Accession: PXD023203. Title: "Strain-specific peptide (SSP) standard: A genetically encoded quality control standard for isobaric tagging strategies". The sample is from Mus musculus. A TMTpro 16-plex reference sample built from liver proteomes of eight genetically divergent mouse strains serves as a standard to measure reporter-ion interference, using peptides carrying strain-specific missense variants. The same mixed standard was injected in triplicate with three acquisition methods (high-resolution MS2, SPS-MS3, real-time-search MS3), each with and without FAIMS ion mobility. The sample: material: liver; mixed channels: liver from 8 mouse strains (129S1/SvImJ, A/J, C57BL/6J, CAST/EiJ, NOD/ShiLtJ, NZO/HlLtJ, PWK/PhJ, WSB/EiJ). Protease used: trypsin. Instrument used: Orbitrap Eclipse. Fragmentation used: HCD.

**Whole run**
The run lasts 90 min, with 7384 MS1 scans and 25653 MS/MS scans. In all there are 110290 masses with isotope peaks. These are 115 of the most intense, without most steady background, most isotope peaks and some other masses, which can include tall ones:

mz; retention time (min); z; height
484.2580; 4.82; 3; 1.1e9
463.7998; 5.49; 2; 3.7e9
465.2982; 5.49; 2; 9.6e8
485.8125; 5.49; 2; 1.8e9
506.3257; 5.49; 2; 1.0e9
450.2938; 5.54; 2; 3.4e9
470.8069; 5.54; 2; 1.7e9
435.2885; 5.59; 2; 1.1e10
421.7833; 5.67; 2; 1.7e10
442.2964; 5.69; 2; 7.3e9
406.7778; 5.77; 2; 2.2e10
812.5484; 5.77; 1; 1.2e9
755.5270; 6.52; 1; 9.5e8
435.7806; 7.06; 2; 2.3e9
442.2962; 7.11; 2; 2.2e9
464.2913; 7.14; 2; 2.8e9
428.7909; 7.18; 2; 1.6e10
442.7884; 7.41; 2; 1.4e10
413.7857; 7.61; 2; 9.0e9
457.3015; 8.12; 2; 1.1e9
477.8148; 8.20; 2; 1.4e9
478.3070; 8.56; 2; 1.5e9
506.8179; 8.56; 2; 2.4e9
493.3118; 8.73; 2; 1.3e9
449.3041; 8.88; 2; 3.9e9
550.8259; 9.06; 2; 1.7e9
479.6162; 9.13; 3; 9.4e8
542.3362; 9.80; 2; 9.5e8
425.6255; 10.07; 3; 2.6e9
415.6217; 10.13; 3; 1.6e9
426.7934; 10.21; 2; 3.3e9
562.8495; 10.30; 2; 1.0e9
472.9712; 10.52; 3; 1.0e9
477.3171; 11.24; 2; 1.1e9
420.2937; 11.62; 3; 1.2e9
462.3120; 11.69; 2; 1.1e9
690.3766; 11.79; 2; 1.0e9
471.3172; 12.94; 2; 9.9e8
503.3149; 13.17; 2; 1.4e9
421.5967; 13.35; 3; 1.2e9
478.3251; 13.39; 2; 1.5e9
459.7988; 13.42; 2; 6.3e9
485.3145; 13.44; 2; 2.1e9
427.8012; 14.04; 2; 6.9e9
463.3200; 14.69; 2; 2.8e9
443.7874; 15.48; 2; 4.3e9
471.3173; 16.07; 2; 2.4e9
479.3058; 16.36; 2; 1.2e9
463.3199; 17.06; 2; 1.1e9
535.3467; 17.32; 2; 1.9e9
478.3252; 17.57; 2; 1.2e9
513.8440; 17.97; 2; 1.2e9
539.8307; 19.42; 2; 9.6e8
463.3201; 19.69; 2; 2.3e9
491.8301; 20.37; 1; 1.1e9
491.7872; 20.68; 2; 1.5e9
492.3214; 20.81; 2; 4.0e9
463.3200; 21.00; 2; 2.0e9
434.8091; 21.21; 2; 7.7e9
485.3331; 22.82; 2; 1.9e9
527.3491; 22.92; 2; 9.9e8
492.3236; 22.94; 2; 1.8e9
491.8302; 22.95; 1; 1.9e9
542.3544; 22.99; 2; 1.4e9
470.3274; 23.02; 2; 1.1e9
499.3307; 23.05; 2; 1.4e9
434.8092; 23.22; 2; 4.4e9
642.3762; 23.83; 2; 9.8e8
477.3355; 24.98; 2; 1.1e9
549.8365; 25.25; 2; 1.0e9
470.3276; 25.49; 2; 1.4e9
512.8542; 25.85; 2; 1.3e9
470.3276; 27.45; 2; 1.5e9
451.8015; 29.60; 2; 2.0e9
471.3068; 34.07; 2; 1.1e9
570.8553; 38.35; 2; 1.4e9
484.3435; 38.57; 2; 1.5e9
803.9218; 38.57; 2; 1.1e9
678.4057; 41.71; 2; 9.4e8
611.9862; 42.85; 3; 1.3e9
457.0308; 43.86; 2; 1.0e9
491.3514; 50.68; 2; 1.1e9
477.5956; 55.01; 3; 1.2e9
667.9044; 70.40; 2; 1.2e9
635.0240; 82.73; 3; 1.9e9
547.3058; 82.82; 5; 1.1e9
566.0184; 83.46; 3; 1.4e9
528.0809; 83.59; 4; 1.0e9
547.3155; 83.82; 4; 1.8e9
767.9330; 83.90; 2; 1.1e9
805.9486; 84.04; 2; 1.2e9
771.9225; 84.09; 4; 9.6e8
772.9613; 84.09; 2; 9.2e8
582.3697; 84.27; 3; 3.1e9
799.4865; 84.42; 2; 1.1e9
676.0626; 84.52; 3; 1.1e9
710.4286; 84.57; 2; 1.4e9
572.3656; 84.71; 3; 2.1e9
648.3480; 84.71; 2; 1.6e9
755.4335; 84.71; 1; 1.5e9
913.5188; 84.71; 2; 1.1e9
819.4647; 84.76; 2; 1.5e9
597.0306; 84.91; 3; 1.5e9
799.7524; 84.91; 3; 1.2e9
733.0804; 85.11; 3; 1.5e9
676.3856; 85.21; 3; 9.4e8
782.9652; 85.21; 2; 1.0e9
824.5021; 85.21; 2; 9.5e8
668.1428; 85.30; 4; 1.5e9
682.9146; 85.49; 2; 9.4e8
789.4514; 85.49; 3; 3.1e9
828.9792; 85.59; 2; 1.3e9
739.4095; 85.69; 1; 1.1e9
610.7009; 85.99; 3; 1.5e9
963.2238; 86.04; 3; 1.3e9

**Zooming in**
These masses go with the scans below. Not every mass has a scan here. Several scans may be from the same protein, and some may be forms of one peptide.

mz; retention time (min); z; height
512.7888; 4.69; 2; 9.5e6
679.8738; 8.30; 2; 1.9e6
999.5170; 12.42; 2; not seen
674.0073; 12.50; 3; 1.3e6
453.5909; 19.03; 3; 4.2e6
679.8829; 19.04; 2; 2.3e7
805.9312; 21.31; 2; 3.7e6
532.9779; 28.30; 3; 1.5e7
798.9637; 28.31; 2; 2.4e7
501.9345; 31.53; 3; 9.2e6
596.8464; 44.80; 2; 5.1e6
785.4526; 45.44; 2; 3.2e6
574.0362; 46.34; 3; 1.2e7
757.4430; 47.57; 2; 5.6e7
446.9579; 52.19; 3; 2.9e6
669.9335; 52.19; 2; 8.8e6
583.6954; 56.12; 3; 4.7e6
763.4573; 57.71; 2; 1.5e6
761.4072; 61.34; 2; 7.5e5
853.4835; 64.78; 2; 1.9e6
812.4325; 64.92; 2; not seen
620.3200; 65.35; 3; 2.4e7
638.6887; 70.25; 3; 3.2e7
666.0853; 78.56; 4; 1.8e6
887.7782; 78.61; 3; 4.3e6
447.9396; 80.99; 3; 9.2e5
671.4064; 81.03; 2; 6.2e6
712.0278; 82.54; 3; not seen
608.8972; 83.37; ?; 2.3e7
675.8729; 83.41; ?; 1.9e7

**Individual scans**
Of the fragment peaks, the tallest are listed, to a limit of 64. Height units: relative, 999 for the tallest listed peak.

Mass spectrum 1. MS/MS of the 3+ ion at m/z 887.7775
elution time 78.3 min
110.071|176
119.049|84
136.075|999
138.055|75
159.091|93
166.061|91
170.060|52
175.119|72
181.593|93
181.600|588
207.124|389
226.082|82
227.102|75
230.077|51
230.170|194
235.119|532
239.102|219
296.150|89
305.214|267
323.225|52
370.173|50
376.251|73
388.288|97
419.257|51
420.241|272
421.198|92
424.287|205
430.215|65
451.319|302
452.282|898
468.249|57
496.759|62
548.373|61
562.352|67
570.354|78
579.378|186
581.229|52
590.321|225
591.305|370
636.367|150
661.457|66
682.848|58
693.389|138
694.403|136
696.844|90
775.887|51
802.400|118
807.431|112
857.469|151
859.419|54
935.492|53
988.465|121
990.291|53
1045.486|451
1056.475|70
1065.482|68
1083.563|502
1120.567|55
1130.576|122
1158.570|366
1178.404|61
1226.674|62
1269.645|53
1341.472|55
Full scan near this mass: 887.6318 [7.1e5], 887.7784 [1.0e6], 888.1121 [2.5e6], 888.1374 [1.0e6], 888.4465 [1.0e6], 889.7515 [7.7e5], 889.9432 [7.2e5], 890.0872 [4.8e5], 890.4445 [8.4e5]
Best candidate: (+304.21)-N(+0.98)GNPNGEGLPHWPEYDQK(+304.21) (confidence 85%); else (+304.21)-NGNPN(+0.98)GEGLPHWPEYDQK(+304.21) (confidence 5%); else (+304.21)-NGN(+0.98)PNGEGLPHWPEYDQK(+304.21) (confidence 5%)
Positional isomers that this scan does not fully resolve.
Source protein: Liver carboxylesterase 1 (Ces1, Q8VCC2)
Annotated peaks, taking the likeliest candidate: 451.319 y1, 579.378 y2, 694.403 y3, 857.469 y4, 1083.563 y6, 1269.645 y7, 420.241 b1, 591.305 b3, 802.400 b5, 859.419 b6, 988.465 b7, 1045.486 b8, 1158.570 b9, 696.844 b11²⁺, 562.352 y2-NH3, 1130.576 a9, 207.124 PH-CO internal, 227.102 PE internal, 235.119 PH internal, 421.198 PHW internal, 110.071 immonium H, 136.075 immonium Y, 159.091 immonium W, 305.214 tag ion

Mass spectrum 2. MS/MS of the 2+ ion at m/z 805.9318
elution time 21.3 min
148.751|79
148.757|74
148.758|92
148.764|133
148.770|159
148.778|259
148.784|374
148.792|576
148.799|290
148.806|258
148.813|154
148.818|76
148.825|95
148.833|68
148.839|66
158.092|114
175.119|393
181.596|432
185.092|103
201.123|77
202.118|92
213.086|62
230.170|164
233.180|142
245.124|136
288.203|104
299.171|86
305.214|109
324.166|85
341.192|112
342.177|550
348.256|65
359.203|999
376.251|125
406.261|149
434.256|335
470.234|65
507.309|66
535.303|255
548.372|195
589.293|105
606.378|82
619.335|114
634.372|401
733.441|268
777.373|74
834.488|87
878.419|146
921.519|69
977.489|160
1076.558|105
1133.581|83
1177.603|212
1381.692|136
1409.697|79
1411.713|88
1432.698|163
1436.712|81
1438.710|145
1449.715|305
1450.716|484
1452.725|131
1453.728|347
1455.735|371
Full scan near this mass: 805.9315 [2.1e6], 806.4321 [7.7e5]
Best candidate: (+304.21)-ETVVTSTTEPSR (confidence 99%)
Source protein: Glucosidase 2 subunit beta (Prkcsh, O08795)
Annotated peaks: 175.119 y1, 359.203 y3, 589.293 y5, 777.373 y7, 878.419 y8, 977.489 y9, 1076.558 y10, 1177.603 y11, 434.256 b1, 535.303 b2, 634.372 b3, 733.441 b4, 834.488 b5, 921.519 b6, 158.092 y1-NH3, 245.124 y2-NH3, 341.192 y3-H2O, 342.177 y3-NH3, 470.234 y4-H2O, 406.261 a1, 507.309 a2, 606.378 a3, 185.092 PS internal, 201.123 TV internal, 305.214 tag ion

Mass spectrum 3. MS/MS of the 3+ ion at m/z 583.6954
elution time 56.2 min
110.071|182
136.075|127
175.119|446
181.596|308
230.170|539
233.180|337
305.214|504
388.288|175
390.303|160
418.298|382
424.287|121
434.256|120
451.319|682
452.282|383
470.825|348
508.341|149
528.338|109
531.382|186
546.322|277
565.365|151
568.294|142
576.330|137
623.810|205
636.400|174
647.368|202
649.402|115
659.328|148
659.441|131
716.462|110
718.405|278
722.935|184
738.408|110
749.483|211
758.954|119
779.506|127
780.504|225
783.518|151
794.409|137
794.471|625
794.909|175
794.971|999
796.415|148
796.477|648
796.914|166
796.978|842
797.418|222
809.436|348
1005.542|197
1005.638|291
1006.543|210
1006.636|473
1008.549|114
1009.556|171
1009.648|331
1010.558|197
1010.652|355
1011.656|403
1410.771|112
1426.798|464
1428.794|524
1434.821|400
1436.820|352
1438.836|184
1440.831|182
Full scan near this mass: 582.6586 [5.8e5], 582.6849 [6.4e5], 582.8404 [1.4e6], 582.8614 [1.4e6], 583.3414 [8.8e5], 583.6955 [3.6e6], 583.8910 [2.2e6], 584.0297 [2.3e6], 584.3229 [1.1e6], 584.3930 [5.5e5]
Best candidate: (+304.21)-FIEDGK(+304.21)K(+304.21) (confidence 90%)
Source protein: Cytochrome P450 7B1 (Cyp7b1, Q60991)
Annotated peaks: 451.319 y1, 470.825 y3²⁺, 528.338 y4²⁺, 649.402 y6²⁺, 452.282 b1, 565.365 b2, 809.436 b4, 424.287 a1, 305.214 tag ion

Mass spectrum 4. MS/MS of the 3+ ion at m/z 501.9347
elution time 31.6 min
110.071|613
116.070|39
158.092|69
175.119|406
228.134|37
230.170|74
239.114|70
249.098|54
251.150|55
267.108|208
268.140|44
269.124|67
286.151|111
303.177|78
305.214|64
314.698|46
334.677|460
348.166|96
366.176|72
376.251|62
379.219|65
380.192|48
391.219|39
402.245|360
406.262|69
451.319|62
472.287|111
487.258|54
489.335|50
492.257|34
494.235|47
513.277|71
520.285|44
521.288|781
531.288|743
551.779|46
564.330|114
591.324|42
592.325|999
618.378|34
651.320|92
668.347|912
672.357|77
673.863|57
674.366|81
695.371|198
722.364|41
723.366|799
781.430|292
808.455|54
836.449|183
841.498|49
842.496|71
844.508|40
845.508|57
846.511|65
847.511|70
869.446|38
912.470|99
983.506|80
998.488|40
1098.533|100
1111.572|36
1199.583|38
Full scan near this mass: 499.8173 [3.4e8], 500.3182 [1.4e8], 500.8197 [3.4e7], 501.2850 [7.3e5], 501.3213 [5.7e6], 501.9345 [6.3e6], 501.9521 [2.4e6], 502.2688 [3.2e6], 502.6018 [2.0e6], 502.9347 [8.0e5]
Best candidate: (+304.21)-ESAMLGAHLDR (confidence 95%)
Source protein: Transmembrane protein 74 (Tmem74, Q8BQU7)
Annotated peaks: 175.119 y1, 668.347 y6, 334.677 y6²⁺, 781.430 y7, 391.219 y7²⁺, 912.470 y8, 983.506 y9, 492.257 y9²⁺, 521.288 b2, 592.325 b3, 723.366 b4, 836.449 b5, 158.092 y1-NH3, 651.320 y6-NH3, 406.262 a1, 564.330 a3, 695.371 a4, 808.455 a5, 251.150 HL internal, 366.176 HLD internal, 110.071 immonium H, 305.214 tag ion

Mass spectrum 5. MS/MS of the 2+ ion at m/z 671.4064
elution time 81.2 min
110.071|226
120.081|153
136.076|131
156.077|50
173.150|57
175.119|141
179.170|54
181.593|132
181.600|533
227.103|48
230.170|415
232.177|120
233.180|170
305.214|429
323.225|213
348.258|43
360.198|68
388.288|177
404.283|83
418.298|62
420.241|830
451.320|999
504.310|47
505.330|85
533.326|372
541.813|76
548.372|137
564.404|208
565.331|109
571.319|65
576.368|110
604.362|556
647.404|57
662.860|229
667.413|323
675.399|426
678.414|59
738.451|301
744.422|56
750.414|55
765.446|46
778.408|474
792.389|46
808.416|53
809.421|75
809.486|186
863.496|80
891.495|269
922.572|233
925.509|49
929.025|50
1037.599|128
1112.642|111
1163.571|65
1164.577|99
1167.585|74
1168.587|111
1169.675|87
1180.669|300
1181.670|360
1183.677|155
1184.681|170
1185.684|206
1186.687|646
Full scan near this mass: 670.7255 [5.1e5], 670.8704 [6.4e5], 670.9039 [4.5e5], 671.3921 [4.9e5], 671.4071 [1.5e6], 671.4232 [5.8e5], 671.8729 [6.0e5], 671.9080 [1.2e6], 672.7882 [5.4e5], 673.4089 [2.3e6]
Best candidate: (+304.21)-DLAACIK(+304.21) (confidence 99%)
Source protein: Isocitrate dehydrogenase [NADP] cytoplasmic (Idh1, O88844)
Annotated peaks: 451.320 y1, 564.404 y2, 667.413 y3, 738.451 y4, 809.486 y5, 922.572 y6, 420.241 b1, 533.326 b2, 604.362 b3, 675.399 b4, 778.408 b5, 891.495 b6, 505.330 a2, 576.368 a3, 647.404 a4, 750.414 a5, 863.496 a6, 305.214 tag ion

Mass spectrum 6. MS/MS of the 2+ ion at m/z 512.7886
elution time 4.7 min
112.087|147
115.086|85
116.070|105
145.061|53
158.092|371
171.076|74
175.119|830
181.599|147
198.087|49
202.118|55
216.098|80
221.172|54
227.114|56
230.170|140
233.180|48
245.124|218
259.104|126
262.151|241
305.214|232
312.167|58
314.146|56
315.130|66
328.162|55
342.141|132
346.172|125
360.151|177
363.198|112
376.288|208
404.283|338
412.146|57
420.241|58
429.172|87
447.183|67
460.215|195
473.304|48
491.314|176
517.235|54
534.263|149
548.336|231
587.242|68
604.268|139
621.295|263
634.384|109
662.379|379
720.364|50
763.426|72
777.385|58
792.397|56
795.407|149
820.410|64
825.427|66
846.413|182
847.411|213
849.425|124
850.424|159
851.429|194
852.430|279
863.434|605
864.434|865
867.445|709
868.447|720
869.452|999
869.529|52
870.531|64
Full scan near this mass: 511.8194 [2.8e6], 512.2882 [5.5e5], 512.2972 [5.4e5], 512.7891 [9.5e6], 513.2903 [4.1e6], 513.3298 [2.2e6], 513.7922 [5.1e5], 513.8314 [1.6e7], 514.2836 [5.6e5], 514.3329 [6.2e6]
Best candidate: (+304.21)-VSGNTSR (confidence 99%)
Source protein: Heterogeneous nuclear ribonucleoproteins C1/C2 (Hnrnpc, Q9Z204)
Annotated peaks: 175.119 y1, 262.151 y2, 363.198 y3, 534.263 y5, 621.295 y6, 404.283 b1, 491.314 b2, 548.336 b3, 662.379 b4, 763.426 b5, 158.092 y1-NH3, 245.124 y2-NH3, 346.172 y3-NH3, 460.215 y4-NH3, 517.235 y5-NH3, 604.268 y6-NH3, 473.304 b2-H2O, 376.288 a1, 634.384 a4, 259.104 SGN internal, 360.151 SGNT internal, 112.087 immonium R-NH3, 305.214 tag ion

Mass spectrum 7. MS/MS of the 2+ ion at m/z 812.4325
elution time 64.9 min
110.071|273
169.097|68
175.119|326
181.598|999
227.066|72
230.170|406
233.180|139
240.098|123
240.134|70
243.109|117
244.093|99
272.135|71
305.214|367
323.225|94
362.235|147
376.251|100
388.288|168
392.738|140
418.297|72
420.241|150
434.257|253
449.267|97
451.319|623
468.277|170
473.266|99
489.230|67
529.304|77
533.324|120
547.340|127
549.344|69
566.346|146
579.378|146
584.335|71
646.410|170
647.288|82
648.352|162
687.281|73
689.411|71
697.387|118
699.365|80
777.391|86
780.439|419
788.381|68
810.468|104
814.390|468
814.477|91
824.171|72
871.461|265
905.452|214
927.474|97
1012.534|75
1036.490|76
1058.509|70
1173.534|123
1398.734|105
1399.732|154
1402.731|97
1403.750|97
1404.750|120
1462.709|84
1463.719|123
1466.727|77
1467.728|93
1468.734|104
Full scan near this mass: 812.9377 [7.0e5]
Best candidate: (+304.21)-GSYSDLMDK(+304.21) (confidence 99%)
Source protein: ATP-binding cassette sub-family C member 2 (Abcc2, Q8VI47)
Annotated peaks: 451.319 y1, 566.346 y2, 697.387 y3, 810.468 y4, 1012.534 y6, 362.235 b1, 449.267 b2, 699.365 b4, 814.390 b5, 927.474 b6, 1058.509 b7, 1173.534 b8, 584.335 a3, 305.214 tag ion

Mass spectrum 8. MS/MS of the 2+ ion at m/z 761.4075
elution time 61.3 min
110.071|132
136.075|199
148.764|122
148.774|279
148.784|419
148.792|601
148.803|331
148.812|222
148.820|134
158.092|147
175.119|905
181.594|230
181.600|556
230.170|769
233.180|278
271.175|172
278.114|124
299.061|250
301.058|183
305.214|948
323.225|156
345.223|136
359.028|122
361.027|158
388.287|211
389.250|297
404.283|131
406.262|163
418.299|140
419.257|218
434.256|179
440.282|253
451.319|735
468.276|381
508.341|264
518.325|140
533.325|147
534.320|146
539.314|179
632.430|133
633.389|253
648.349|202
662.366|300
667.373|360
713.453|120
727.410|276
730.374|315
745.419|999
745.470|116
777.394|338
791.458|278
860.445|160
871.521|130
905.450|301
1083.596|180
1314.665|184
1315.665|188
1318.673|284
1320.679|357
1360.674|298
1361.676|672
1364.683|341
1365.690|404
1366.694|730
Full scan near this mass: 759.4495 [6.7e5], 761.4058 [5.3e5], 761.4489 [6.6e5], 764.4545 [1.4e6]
Best candidate: (+304.21)-S(+27.99)LEDQVETLR (confidence 85%)
Source protein: Glucosidase 2 subunit beta (Prkcsh, O08795)
Annotated peaks: 175.119 y1, 389.250 y3, 745.419 y6, 860.445 y7, 533.325 b2, 662.366 b3, 777.394 b4, 905.450 b5, 158.092 y1-NH3, 271.175 y2-NH3, 727.410 y6-H2O, 305.214 tag ion

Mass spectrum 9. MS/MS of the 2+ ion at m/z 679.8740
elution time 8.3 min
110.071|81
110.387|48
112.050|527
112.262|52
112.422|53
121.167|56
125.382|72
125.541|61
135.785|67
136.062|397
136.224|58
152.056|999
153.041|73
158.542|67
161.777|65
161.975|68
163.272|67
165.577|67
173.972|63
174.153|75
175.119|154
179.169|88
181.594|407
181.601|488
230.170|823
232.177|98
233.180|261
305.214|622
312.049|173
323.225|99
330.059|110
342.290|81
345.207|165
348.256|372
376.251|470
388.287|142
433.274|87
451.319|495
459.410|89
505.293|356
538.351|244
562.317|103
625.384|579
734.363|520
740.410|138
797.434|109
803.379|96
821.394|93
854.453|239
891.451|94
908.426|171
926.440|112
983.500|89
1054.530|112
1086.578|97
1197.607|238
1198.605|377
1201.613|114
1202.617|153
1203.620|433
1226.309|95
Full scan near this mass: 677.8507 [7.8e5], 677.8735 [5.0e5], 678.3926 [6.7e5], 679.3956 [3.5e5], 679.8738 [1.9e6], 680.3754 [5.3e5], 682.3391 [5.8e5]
Best candidate: (+304.21)-AEGGDSSK(+304.21) (confidence 99%)
Source protein: Probable ATP-dependent RNA helicase DDX46 (Ddx46, Q569Z5)
Annotated peaks: 451.319 y1, 538.351 y2, 625.384 y3, 740.410 y4, 797.434 y5, 854.453 y6, 983.500 y7, 376.251 b1, 505.293 b2, 562.317 b3, 734.363 b5, 821.394 b6, 908.426 b7, 803.379 b6-H2O, 348.256 a1, 305.214 tag ion

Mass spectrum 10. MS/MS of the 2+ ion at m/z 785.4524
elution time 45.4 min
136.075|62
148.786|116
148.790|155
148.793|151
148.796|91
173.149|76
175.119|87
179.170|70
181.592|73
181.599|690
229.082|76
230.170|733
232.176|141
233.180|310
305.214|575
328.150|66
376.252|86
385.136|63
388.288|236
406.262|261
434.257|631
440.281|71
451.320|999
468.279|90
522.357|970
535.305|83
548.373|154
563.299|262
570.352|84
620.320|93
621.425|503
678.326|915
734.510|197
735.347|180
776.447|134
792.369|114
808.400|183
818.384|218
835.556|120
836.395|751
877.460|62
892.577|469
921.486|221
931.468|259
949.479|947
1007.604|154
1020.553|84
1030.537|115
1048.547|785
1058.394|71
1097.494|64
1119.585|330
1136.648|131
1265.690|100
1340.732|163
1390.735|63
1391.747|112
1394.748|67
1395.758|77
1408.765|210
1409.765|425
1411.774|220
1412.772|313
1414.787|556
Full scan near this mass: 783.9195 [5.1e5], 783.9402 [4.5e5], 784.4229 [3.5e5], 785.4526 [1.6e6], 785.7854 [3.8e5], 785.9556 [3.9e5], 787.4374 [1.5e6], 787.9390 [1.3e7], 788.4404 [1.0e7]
Best candidate: (+304.21)-EEDGTLVAK(+304.21) (confidence 99%)
Source protein: Protein adenylyltransferase SelO, mitochondrial (Selenoo, Q9DBC0)
Annotated peaks: 451.320 y1, 522.357 y2, 621.425 y3, 734.510 y4, 835.556 y5, 892.577 y6, 1007.604 y7, 1136.648 y8, 434.257 b1, 563.299 b2, 678.326 b3, 735.347 b4, 836.395 b5, 949.479 b6, 1048.547 b7, 1119.585 b8, 818.384 b5-H2O, 931.468 b6-H2O, 1030.537 b7-H2O, 406.262 a1, 535.305 a2, 808.400 a5, 921.486 a6, 1020.553 a7, 776.447 precursor-H2O²⁺, 305.214 tag ion

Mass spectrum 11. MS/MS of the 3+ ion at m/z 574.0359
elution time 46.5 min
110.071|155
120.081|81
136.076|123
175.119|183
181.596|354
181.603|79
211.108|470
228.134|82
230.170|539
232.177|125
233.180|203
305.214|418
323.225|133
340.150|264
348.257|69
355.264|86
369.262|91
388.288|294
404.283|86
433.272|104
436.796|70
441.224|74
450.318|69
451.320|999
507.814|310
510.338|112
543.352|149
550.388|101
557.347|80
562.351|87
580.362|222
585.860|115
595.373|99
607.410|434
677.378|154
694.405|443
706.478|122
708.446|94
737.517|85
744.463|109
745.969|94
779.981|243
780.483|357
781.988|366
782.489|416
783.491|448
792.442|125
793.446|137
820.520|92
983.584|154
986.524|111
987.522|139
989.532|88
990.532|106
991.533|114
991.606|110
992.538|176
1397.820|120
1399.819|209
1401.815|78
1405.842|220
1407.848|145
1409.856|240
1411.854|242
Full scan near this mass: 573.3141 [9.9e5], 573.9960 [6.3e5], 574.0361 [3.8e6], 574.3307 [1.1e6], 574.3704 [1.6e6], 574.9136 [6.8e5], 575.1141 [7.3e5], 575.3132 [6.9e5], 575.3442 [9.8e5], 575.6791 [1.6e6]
Best candidate: (+304.21)-K(+304.21)YNVGVK(+304.21) (confidence 99%)
Source protein: Isocitrate dehydrogenase [NADP] cytoplasmic (Idh1, O88844)
Annotated peaks: 451.320 y1, 550.388 y2, 607.410 y3, 706.478 y4, 820.520 y5, 983.584 y6, 737.517 b1, 369.262 b1²⁺, 507.814 b3²⁺, 557.347 b4²⁺, 585.860 b5²⁺, 136.076 immonium Y, 305.214 tag ion

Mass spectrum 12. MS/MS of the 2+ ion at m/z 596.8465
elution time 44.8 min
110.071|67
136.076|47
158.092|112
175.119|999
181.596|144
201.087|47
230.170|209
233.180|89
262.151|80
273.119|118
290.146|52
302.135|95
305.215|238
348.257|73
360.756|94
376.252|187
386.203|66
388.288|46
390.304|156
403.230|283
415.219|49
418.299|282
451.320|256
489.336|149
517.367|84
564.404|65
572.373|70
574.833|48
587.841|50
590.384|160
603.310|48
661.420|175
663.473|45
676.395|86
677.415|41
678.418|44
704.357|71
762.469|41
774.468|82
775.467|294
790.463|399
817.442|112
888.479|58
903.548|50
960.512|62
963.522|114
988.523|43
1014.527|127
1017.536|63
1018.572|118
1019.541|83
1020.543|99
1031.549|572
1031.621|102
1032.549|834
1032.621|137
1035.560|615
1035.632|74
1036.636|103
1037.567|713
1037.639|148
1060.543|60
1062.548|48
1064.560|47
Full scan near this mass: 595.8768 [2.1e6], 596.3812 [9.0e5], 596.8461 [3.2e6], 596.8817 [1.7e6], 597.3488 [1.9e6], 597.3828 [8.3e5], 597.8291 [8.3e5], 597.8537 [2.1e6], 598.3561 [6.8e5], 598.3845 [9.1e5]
Best candidate: (+304.21)-ALTAEIDR (confidence 99%)
Source protein: Arginine--tRNA ligase, cytoplasmic (Rars1, Q9D0I9)
Annotated peaks: 175.119 y1, 290.146 y2, 403.230 y3, 603.310 y5, 704.357 y6, 817.442 y7, 376.252 b1, 489.336 b2, 590.384 b3, 661.420 b4, 790.463 b5, 903.548 b6, 1018.572 b7, 158.092 y1-NH3, 273.119 y2-NH3, 386.203 y3-NH3, 572.373 b3-H2O, 348.257 a1, 762.469 a5, 587.841 precursor-H2O²⁺, 302.135 TAE internal, 415.219 LTAE internal, 305.215 tag ion

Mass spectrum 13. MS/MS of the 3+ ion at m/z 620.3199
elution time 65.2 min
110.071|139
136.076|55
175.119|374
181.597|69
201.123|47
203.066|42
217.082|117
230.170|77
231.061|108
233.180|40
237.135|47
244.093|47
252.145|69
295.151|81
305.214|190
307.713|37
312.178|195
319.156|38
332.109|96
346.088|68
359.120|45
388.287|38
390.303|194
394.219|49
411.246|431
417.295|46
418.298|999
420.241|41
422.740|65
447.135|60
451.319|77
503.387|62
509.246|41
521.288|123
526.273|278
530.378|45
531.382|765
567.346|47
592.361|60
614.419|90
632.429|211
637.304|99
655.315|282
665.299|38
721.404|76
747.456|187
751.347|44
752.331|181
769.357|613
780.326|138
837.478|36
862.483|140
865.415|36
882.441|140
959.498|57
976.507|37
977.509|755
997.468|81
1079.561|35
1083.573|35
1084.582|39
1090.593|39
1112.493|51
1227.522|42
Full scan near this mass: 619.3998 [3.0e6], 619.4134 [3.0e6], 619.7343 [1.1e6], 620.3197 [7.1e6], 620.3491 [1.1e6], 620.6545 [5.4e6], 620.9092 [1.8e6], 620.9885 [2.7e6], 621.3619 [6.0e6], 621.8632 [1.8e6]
Best candidate: (+304.21)-LLTDDDLNEDVHR (confidence 99%)
Source protein: Cytochrome P450 7B1 (Cyp7b1, Q60991)
Annotated peaks: 175.119 y1, 312.178 y2, 411.246 y3, 526.273 y4, 655.315 y5, 769.357 y6, 882.441 y7, 997.468 y8, 1112.493 y9, 1227.522 y10, 418.298 b1, 531.382 b2, 632.429 b3, 747.456 b4, 862.483 b5, 977.509 b6, 1090.593 b7, 295.151 y2-NH3, 394.219 y3-NH3, 509.246 y4-NH3, 637.304 y5-H2O, 319.156 y5-H2O²⁺, 751.347 y6-H2O, 752.331 y6-NH3, 865.415 y7-NH3, 614.419 b3-H2O, 959.498 b6-H2O, 390.303 a1, 503.387 a2, 203.066 DD-CO internal, 217.082 TD internal, 231.061 DD internal, 237.135 VH internal, 244.093 NE internal, 332.109 TDD internal, 346.088 DDD internal, 359.120 NED internal, 447.135 TDDD internal, 110.071 immonium H, 305.214 tag ion

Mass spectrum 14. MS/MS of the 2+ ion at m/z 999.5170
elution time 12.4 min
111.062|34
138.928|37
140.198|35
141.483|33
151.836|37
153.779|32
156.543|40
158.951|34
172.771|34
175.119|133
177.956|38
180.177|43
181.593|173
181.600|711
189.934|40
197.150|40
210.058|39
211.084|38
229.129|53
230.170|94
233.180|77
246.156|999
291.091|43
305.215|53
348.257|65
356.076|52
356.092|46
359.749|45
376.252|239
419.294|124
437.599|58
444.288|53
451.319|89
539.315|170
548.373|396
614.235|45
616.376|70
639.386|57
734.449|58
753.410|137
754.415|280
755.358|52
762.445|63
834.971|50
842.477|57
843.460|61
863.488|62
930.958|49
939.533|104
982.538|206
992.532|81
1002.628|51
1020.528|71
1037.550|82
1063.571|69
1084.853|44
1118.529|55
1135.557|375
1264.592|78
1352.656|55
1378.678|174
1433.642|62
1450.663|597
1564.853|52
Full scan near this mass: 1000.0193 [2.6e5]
Best candidate: (+304.21)-RTAEEEDEADPK(+304.21) (confidence 99%)
Source protein: Parathymosin (Ptms, Q9D0J8)
Annotated peaks: 451.319 y1, 548.373 y2, 863.488 y5, 762.445 b4, 1020.528 b6, 1135.557 b7, 1264.592 b8, 1450.663 b10, 616.376 b3-NH3, 1118.529 b7-NH3, 1433.642 b10-NH3, 734.449 a4, 992.532 a6, 305.215 tag ion

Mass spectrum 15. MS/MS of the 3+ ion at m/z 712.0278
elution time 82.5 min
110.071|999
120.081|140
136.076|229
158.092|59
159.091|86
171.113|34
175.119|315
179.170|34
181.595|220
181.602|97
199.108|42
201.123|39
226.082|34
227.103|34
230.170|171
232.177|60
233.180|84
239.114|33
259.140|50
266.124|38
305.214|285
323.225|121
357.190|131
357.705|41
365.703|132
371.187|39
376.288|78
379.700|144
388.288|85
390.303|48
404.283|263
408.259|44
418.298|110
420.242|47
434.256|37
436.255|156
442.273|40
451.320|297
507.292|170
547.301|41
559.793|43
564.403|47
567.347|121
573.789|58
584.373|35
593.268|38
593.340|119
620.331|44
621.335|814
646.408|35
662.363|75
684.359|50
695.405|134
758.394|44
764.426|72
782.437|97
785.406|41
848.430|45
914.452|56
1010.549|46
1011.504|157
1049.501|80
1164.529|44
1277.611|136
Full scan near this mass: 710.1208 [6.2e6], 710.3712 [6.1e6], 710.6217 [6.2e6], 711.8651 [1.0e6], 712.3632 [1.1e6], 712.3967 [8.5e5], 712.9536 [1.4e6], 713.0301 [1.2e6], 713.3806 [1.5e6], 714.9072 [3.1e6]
Best candidate: (+304.21)-MANHVLDNSGEWSLTR (confidence 99%)
Source protein: Dephospho-CoA kinase domain-containing protein (Dcakd, Q8BHC4)
Annotated peaks: 175.119 y1, 662.363 y5, 848.430 y7, 1049.501 y9, 1164.529 y10, 1277.611 y11, 436.255 b1, 507.292 b2, 621.335 b3, 758.394 b4, 379.700 b4²⁺, 158.092 y1-NH3, 259.140 y2-NH3, 371.187 b4-NH3²⁺, 408.259 a1, 593.340 a3, 201.123 SL internal, 110.071 immonium H, 159.091 immonium W, 305.214 tag ion

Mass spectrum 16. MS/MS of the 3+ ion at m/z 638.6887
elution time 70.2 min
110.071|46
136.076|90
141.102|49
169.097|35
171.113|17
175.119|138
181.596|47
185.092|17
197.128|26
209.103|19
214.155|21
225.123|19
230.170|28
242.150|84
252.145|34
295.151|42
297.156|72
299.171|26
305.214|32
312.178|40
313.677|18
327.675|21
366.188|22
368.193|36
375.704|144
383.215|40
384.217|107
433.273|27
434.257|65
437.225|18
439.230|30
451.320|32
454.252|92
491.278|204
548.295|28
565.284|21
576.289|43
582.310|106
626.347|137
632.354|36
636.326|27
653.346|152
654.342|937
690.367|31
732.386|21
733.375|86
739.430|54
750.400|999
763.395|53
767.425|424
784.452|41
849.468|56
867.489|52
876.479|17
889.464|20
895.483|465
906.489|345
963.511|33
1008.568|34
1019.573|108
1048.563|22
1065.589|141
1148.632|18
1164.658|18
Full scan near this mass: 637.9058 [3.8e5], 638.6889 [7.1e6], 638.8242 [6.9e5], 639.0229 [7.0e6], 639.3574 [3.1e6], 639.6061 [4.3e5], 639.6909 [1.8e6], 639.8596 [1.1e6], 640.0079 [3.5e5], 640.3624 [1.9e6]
Best candidate: (+304.21)-EGYLQIGVPAQAAHR (confidence 99%)
Source protein: Liver carboxylesterase 1 (Ces1, Q8VCC2)
Annotated peaks: 175.119 y1, 312.178 y2, 383.215 y3, 454.252 y4, 582.310 y5, 653.346 y6, 750.400 y7, 375.704 y7²⁺, 849.468 y8, 906.489 y9, 1019.573 y10, 434.257 b1, 491.278 b2, 654.342 b3, 767.425 b4, 895.483 b5, 1008.568 b6, 1065.589 b7, 1164.658 b8, 295.151 y2-NH3, 366.188 y3-NH3, 437.225 y4-NH3, 565.284 y5-NH3, 733.375 y7-NH3, 889.464 y9-NH3, 732.386 y14-NH3²⁺, 636.326 b3-H2O, 1048.563 b7-NH3, 626.347 a3, 739.430 a4, 867.489 a5, 141.102 PA-CO internal, 169.097 PA internal, 171.113 IG internal, 197.128 VP internal, 209.103 AH internal, 214.155 LQ-CO internal, 242.150 LQ internal, 297.156 PAQ internal, 299.171 QIG internal, 368.193 PAQA internal, 439.230 PAQAA internal, 576.289 PAQAAH internal, 110.071 immonium H, 136.076 immonium Y, 305.214 tag ion

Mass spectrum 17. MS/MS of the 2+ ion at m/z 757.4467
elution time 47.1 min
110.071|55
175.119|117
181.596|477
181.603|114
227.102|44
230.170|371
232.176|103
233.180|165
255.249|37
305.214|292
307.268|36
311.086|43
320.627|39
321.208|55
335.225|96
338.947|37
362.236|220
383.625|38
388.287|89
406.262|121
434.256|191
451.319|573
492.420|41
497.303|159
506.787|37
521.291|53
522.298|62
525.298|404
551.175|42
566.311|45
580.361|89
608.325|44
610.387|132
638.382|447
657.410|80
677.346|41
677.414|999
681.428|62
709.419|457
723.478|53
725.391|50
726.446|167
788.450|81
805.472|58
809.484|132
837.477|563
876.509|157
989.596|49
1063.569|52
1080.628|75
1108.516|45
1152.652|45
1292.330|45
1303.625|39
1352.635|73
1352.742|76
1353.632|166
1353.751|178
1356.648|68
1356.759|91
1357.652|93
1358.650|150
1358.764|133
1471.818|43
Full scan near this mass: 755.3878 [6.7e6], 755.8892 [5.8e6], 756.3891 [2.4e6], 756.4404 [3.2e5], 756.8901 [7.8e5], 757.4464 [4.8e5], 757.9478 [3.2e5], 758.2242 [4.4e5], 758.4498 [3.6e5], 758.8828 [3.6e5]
Best candidate: (+304.21)-GYLAQPEK(+304.21) (confidence 99%)
Source protein: NAD-capped RNA hydrolase NUDT12 (Nudt12, Q9DCN1)
Annotated peaks: 451.319 y1, 580.361 y2, 677.414 y3, 805.472 y4, 876.509 y5, 989.596 y6, 1152.652 y7, 362.236 b1, 525.298 b2, 638.382 b3, 709.419 b4, 837.477 b5, 1063.569 b7, 788.450 y4-NH3, 497.303 a2, 610.387 a3, 681.428 a4, 809.484 a5, 227.102 PE internal, 305.214 tag ion

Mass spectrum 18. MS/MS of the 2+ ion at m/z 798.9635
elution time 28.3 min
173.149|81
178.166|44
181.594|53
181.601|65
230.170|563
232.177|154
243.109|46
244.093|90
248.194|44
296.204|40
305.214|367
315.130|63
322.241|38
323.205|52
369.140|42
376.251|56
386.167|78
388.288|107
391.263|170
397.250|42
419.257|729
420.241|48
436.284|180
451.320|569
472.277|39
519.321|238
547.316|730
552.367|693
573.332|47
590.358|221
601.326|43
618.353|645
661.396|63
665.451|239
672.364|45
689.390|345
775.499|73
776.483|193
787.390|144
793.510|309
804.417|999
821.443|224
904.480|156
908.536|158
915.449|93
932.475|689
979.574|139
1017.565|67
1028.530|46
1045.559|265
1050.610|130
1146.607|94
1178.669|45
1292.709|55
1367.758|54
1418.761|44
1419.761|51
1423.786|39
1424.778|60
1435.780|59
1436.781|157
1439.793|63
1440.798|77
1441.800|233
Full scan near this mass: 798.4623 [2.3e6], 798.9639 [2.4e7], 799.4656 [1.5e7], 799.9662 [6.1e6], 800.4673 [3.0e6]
Best candidate: (+304.21)-NQAADQITK(+304.21) (confidence 99%)
Source protein: Succinate--CoA ligase [GDP-forming] subunit beta, mitochondrial (Suclg2, Q9Z2I8)
Annotated peaks: 451.320 y1, 552.367 y2, 665.451 y3, 793.510 y4, 908.536 y5, 979.574 y6, 1050.610 y7, 1178.669 y8, 419.257 b1, 547.316 b2, 618.353 b3, 689.390 b4, 804.417 b5, 932.475 b6, 1045.559 b7, 1146.607 b8, 775.499 y4-H2O, 776.483 y4-NH3, 601.326 b3-NH3, 672.364 b4-NH3, 787.390 b5-NH3, 915.449 b6-NH3, 1028.530 b7-NH3, 391.263 a1, 519.321 a2, 590.358 a3, 661.396 a4, 904.480 a6, 1017.565 a7, 244.093 DQ internal, 315.130 ADQ internal, 386.167 QAAD internal, 305.214 tag ion

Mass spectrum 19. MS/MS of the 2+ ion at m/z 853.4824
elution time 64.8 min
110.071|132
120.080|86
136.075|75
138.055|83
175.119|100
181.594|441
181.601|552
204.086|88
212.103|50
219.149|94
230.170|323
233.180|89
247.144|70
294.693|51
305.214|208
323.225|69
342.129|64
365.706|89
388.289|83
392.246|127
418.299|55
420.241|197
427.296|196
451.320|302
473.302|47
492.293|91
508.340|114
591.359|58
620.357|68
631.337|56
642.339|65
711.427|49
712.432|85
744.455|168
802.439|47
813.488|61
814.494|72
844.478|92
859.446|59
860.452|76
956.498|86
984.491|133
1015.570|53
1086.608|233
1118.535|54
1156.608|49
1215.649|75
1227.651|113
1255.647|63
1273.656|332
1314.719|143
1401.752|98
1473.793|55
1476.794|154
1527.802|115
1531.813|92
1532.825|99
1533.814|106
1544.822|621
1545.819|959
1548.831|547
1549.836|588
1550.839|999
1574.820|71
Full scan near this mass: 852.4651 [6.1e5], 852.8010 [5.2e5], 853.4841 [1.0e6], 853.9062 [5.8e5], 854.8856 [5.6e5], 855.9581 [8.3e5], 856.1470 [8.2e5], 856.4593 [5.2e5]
Best candidate: (+304.21)-SVEAAAELSAK(+304.21) with a sodium ion in place of a proton (+21.982 Da); the site is not settled (confidence 40%)
Source protein: Parathymosin (Ptms, Q9D0J8), if the peptide is right
Annotated peaks: 451.320 y1, 1015.570 y7, 1086.608 y8, 1215.649 y9, 1314.719 y10, 392.246 b1, 620.357 b3, 984.491 b7, 1255.647 b10, 473.302 b2-H2O, 956.498 a7, 1227.651 a10, 844.478 precursor-H2O²⁺, 305.214 tag ion

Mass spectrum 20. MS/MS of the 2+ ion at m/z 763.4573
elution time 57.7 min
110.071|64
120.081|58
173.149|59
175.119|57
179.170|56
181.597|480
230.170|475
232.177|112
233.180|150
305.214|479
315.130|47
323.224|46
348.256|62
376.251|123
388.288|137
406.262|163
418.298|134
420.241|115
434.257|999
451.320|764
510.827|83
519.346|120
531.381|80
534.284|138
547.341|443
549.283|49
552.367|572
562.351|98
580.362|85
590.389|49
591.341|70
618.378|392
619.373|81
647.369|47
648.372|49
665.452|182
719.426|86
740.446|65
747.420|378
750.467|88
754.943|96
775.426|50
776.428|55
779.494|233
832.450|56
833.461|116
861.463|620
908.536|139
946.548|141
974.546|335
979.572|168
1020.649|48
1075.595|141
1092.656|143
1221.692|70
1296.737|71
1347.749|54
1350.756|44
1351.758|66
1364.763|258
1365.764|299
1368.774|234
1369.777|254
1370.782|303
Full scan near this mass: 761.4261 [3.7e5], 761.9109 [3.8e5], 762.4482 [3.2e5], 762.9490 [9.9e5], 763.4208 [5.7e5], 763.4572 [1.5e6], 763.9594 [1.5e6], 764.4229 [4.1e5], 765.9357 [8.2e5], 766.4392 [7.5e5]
Best candidate: (+304.21)-EIAENITK(+304.21) (confidence 99%)
Source protein: Arginine--tRNA ligase, cytoplasmic (Rars1, Q9D0I9)
Annotated peaks: 451.320 y1, 552.367 y2, 665.452 y3, 779.494 y4, 908.536 y5, 979.572 y6, 1092.656 y7, 434.257 b1, 547.341 b2, 618.378 b3, 747.420 b4, 861.463 b5, 974.546 b6, 1075.595 b7, 406.262 a1, 519.346 a2, 590.389 a3, 719.426 a4, 946.548 a6, 754.943 precursor-NH3²⁺, 315.130 AEN internal, 305.214 tag ion

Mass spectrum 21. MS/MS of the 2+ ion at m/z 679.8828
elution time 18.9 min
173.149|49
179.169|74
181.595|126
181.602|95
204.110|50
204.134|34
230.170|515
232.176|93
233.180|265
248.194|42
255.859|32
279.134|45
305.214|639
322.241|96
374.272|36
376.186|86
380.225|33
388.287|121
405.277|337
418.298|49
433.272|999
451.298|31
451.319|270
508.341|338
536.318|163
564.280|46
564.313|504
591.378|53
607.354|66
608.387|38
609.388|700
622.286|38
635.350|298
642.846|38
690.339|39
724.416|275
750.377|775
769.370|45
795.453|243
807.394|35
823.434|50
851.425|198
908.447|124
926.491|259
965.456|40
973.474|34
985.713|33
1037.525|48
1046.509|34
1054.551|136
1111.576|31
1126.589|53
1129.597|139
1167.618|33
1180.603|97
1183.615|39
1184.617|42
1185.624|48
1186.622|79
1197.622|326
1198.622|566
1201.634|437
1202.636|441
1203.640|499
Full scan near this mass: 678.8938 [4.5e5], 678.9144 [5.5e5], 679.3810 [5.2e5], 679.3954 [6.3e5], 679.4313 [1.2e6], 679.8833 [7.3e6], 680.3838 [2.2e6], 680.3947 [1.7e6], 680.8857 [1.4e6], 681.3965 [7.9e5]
Best candidate: (+304.21)-QMADTGK(+304.21) (confidence 99%)
Source protein: Heterogeneous nuclear ribonucleoprotein U (Hnrnpu, Q8VEK3)
Annotated peaks: 451.319 y1, 508.341 y2, 609.388 y3, 724.416 y4, 795.453 y5, 926.491 y6, 433.272 b1, 564.313 b2, 635.350 b3, 750.377 b4, 851.425 b5, 908.447 b6, 591.378 y3-H2O, 405.277 a1, 536.318 a2, 607.354 a3, 823.434 a5, 305.214 tag ion

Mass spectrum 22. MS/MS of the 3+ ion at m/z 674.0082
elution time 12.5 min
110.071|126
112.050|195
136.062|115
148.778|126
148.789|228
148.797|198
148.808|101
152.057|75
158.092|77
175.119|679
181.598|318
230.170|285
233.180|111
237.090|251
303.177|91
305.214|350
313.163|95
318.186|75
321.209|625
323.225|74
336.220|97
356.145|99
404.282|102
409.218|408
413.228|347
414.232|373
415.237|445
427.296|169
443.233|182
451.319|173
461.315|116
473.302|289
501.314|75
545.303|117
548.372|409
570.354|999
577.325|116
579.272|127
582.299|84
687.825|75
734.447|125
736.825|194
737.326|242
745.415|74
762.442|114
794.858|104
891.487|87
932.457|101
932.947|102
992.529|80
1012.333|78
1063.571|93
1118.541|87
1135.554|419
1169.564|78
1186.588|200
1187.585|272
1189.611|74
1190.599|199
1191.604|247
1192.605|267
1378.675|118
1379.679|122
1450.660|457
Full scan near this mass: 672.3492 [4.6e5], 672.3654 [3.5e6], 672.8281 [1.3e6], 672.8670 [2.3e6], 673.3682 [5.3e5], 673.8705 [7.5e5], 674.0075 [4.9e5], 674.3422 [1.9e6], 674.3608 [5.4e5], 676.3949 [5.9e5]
Best candidate: (+304.21)-RTAEEEDEADPK(+304.21) and a sodium ion in place of a proton (+21.982 Da), position not fixed by the fragments (confidence 40%)
Source protein: Parathymosin (Ptms, Q9D0J8), if the peptide is right
Annotated peaks: 451.319 y1, 548.372 y2, 443.233 y5²⁺, 461.315 b1, 762.442 b4, 891.487 b5, 1135.554 b7, 736.825 b10²⁺, 745.415 b4-NH3, 734.447 a4, 305.214 tag ion, 737.326 b10²⁺ iso1

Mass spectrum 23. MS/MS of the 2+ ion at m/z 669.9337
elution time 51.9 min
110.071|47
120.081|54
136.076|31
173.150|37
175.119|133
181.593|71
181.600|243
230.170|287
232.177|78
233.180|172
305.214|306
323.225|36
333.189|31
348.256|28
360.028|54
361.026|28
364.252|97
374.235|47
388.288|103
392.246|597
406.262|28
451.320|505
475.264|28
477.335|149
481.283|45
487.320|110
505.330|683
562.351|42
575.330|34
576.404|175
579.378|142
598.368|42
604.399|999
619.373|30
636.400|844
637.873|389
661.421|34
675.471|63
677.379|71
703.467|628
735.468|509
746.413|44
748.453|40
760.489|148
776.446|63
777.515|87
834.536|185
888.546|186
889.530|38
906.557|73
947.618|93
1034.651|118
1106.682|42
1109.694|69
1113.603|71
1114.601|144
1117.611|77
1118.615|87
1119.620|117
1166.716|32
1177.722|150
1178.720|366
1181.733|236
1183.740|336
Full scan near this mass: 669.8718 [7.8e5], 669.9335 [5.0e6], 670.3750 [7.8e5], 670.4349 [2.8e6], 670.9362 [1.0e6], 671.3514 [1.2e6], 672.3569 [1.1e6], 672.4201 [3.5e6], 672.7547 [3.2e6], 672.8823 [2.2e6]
Best candidate: (+304.21)-SLVVGQK(+304.21) (confidence 99%)
Source protein: Protein-glutamine gamma-glutamyltransferase 2 (Tgm2, P21981)
Annotated peaks: 451.320 y1, 579.378 y2, 636.400 y3, 735.468 y4, 834.536 y5, 947.618 y6, 392.246 b1, 505.330 b2, 604.399 b3, 703.467 b4, 760.489 b5, 888.546 b6, 562.351 y2-NH3, 619.373 y3-NH3, 487.320 b2-H2O, 364.252 a1, 477.335 a2, 576.404 a3, 675.471 a4, 661.421 precursor-NH3²⁺, 305.214 tag ion

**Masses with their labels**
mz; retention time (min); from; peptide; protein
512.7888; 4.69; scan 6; (+304.21)-VSGNTSR; Hnrnpc
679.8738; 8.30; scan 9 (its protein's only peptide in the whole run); (+304.21)-AEGGDSSK(+304.21); Ddx46 (rests on one peptide)
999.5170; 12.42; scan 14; (+304.21)-RTAEEEDEADPK(+304.21); Ptms
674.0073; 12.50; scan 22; (+304.21)-RTAEEEDEADPK(+304.21) + a sodium ion in place of a proton (+21.982 Da) (site open) (only a guess); Ptms, if the peptide is right
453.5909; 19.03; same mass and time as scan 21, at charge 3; (+304.21)-QMADTGK(+304.21); Hnrnpu
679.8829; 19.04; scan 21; (+304.21)-QMADTGK(+304.21); Hnrnpu
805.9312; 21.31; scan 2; (+304.21)-ETVVTSTTEPSR; Prkcsh
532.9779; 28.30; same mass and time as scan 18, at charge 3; (+304.21)-NQAADQITK(+304.21); Suclg2
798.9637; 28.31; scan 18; (+304.21)-NQAADQITK(+304.21); Suclg2
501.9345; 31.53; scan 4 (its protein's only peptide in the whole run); (+304.21)-ESAMLGAHLDR; Tmem74 (rests on one peptide)
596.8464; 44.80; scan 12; (+304.21)-ALTAEIDR; Rars1
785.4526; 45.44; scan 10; (+304.21)-EEDGTLVAK(+304.21); Selenoo
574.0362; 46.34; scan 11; (+304.21)-K(+304.21)YNVGVK(+304.21); Idh1
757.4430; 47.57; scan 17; (+304.21)-GYLAQPEK(+304.21); Nudt12
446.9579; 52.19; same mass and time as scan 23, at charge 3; (+304.21)-SLVVGQK(+304.21); Tgm2
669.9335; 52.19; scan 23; (+304.21)-SLVVGQK(+304.21); Tgm2
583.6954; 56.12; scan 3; (+304.21)-FIEDGK(+304.21)K(+304.21); Cyp7b1
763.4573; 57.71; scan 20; (+304.21)-EIAENITK(+304.21); Rars1
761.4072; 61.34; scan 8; (+304.21)-S(+27.99)LEDQVETLR; Prkcsh
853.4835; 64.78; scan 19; (+304.21)-SVEAAAELSAK(+304.21), carrying a sodium ion in place of a proton (+21.982 Da) at an undetermined site (only a guess); Ptms, if the peptide is right
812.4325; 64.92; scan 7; (+304.21)-GSYSDLMDK(+304.21); Abcc2
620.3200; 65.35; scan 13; (+304.21)-LLTDDDLNEDVHR; Cyp7b1
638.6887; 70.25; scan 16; (+304.21)-EGYLQIGVPAQAAHR; Ces1
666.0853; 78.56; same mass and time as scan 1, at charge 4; (+304.21)-N(+0.98)GNPNGEGLPHWPEYDQK(+304.21) (site uncertain); Ces1
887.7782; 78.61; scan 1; (+304.21)-N(+0.98)GNPNGEGLPHWPEYDQK(+304.21) (site uncertain); Ces1
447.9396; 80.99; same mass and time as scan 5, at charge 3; (+304.21)-DLAACIK(+304.21); Idh1
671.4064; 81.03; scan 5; (+304.21)-DLAACIK(+304.21); Idh1
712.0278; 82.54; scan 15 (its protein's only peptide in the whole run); (+304.21)-MANHVLDNSGEWSLTR; Dcakd (rests on one peptide)
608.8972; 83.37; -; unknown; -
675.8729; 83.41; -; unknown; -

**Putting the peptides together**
- Scans 1 and 16: 2 peptides of Liver carboxylesterase 1 (Ces1, Q8VCC2). These scans cover residues 504-536 of its 565 residues.
- Scans 2 and 8: 2 peptides of Glucosidase 2 subunit beta (Prkcsh, O08795). These scans cover residues 168-177 and 481-492 of its 521 residues.
- Scans 3 and 13: 2 peptides of Cytochrome P450 7B1 (Cyp7b1, Q60991). These scans cover residues 126-138 and 416-422 of its 507 residues.
- Scans 5 and 11: 2 peptides of Isocitrate dehydrogenase [NADP] cytoplasmic (Idh1, O88844). These scans cover residues 66-72 and 375-381 of its 414 residues.
- Scans 12 and 20: 2 peptides of Arginine--tRNA ligase, cytoplasmic (Rars1, Q9D0I9). These scans cover residues 21-28 and 136-143 of its 660 residues.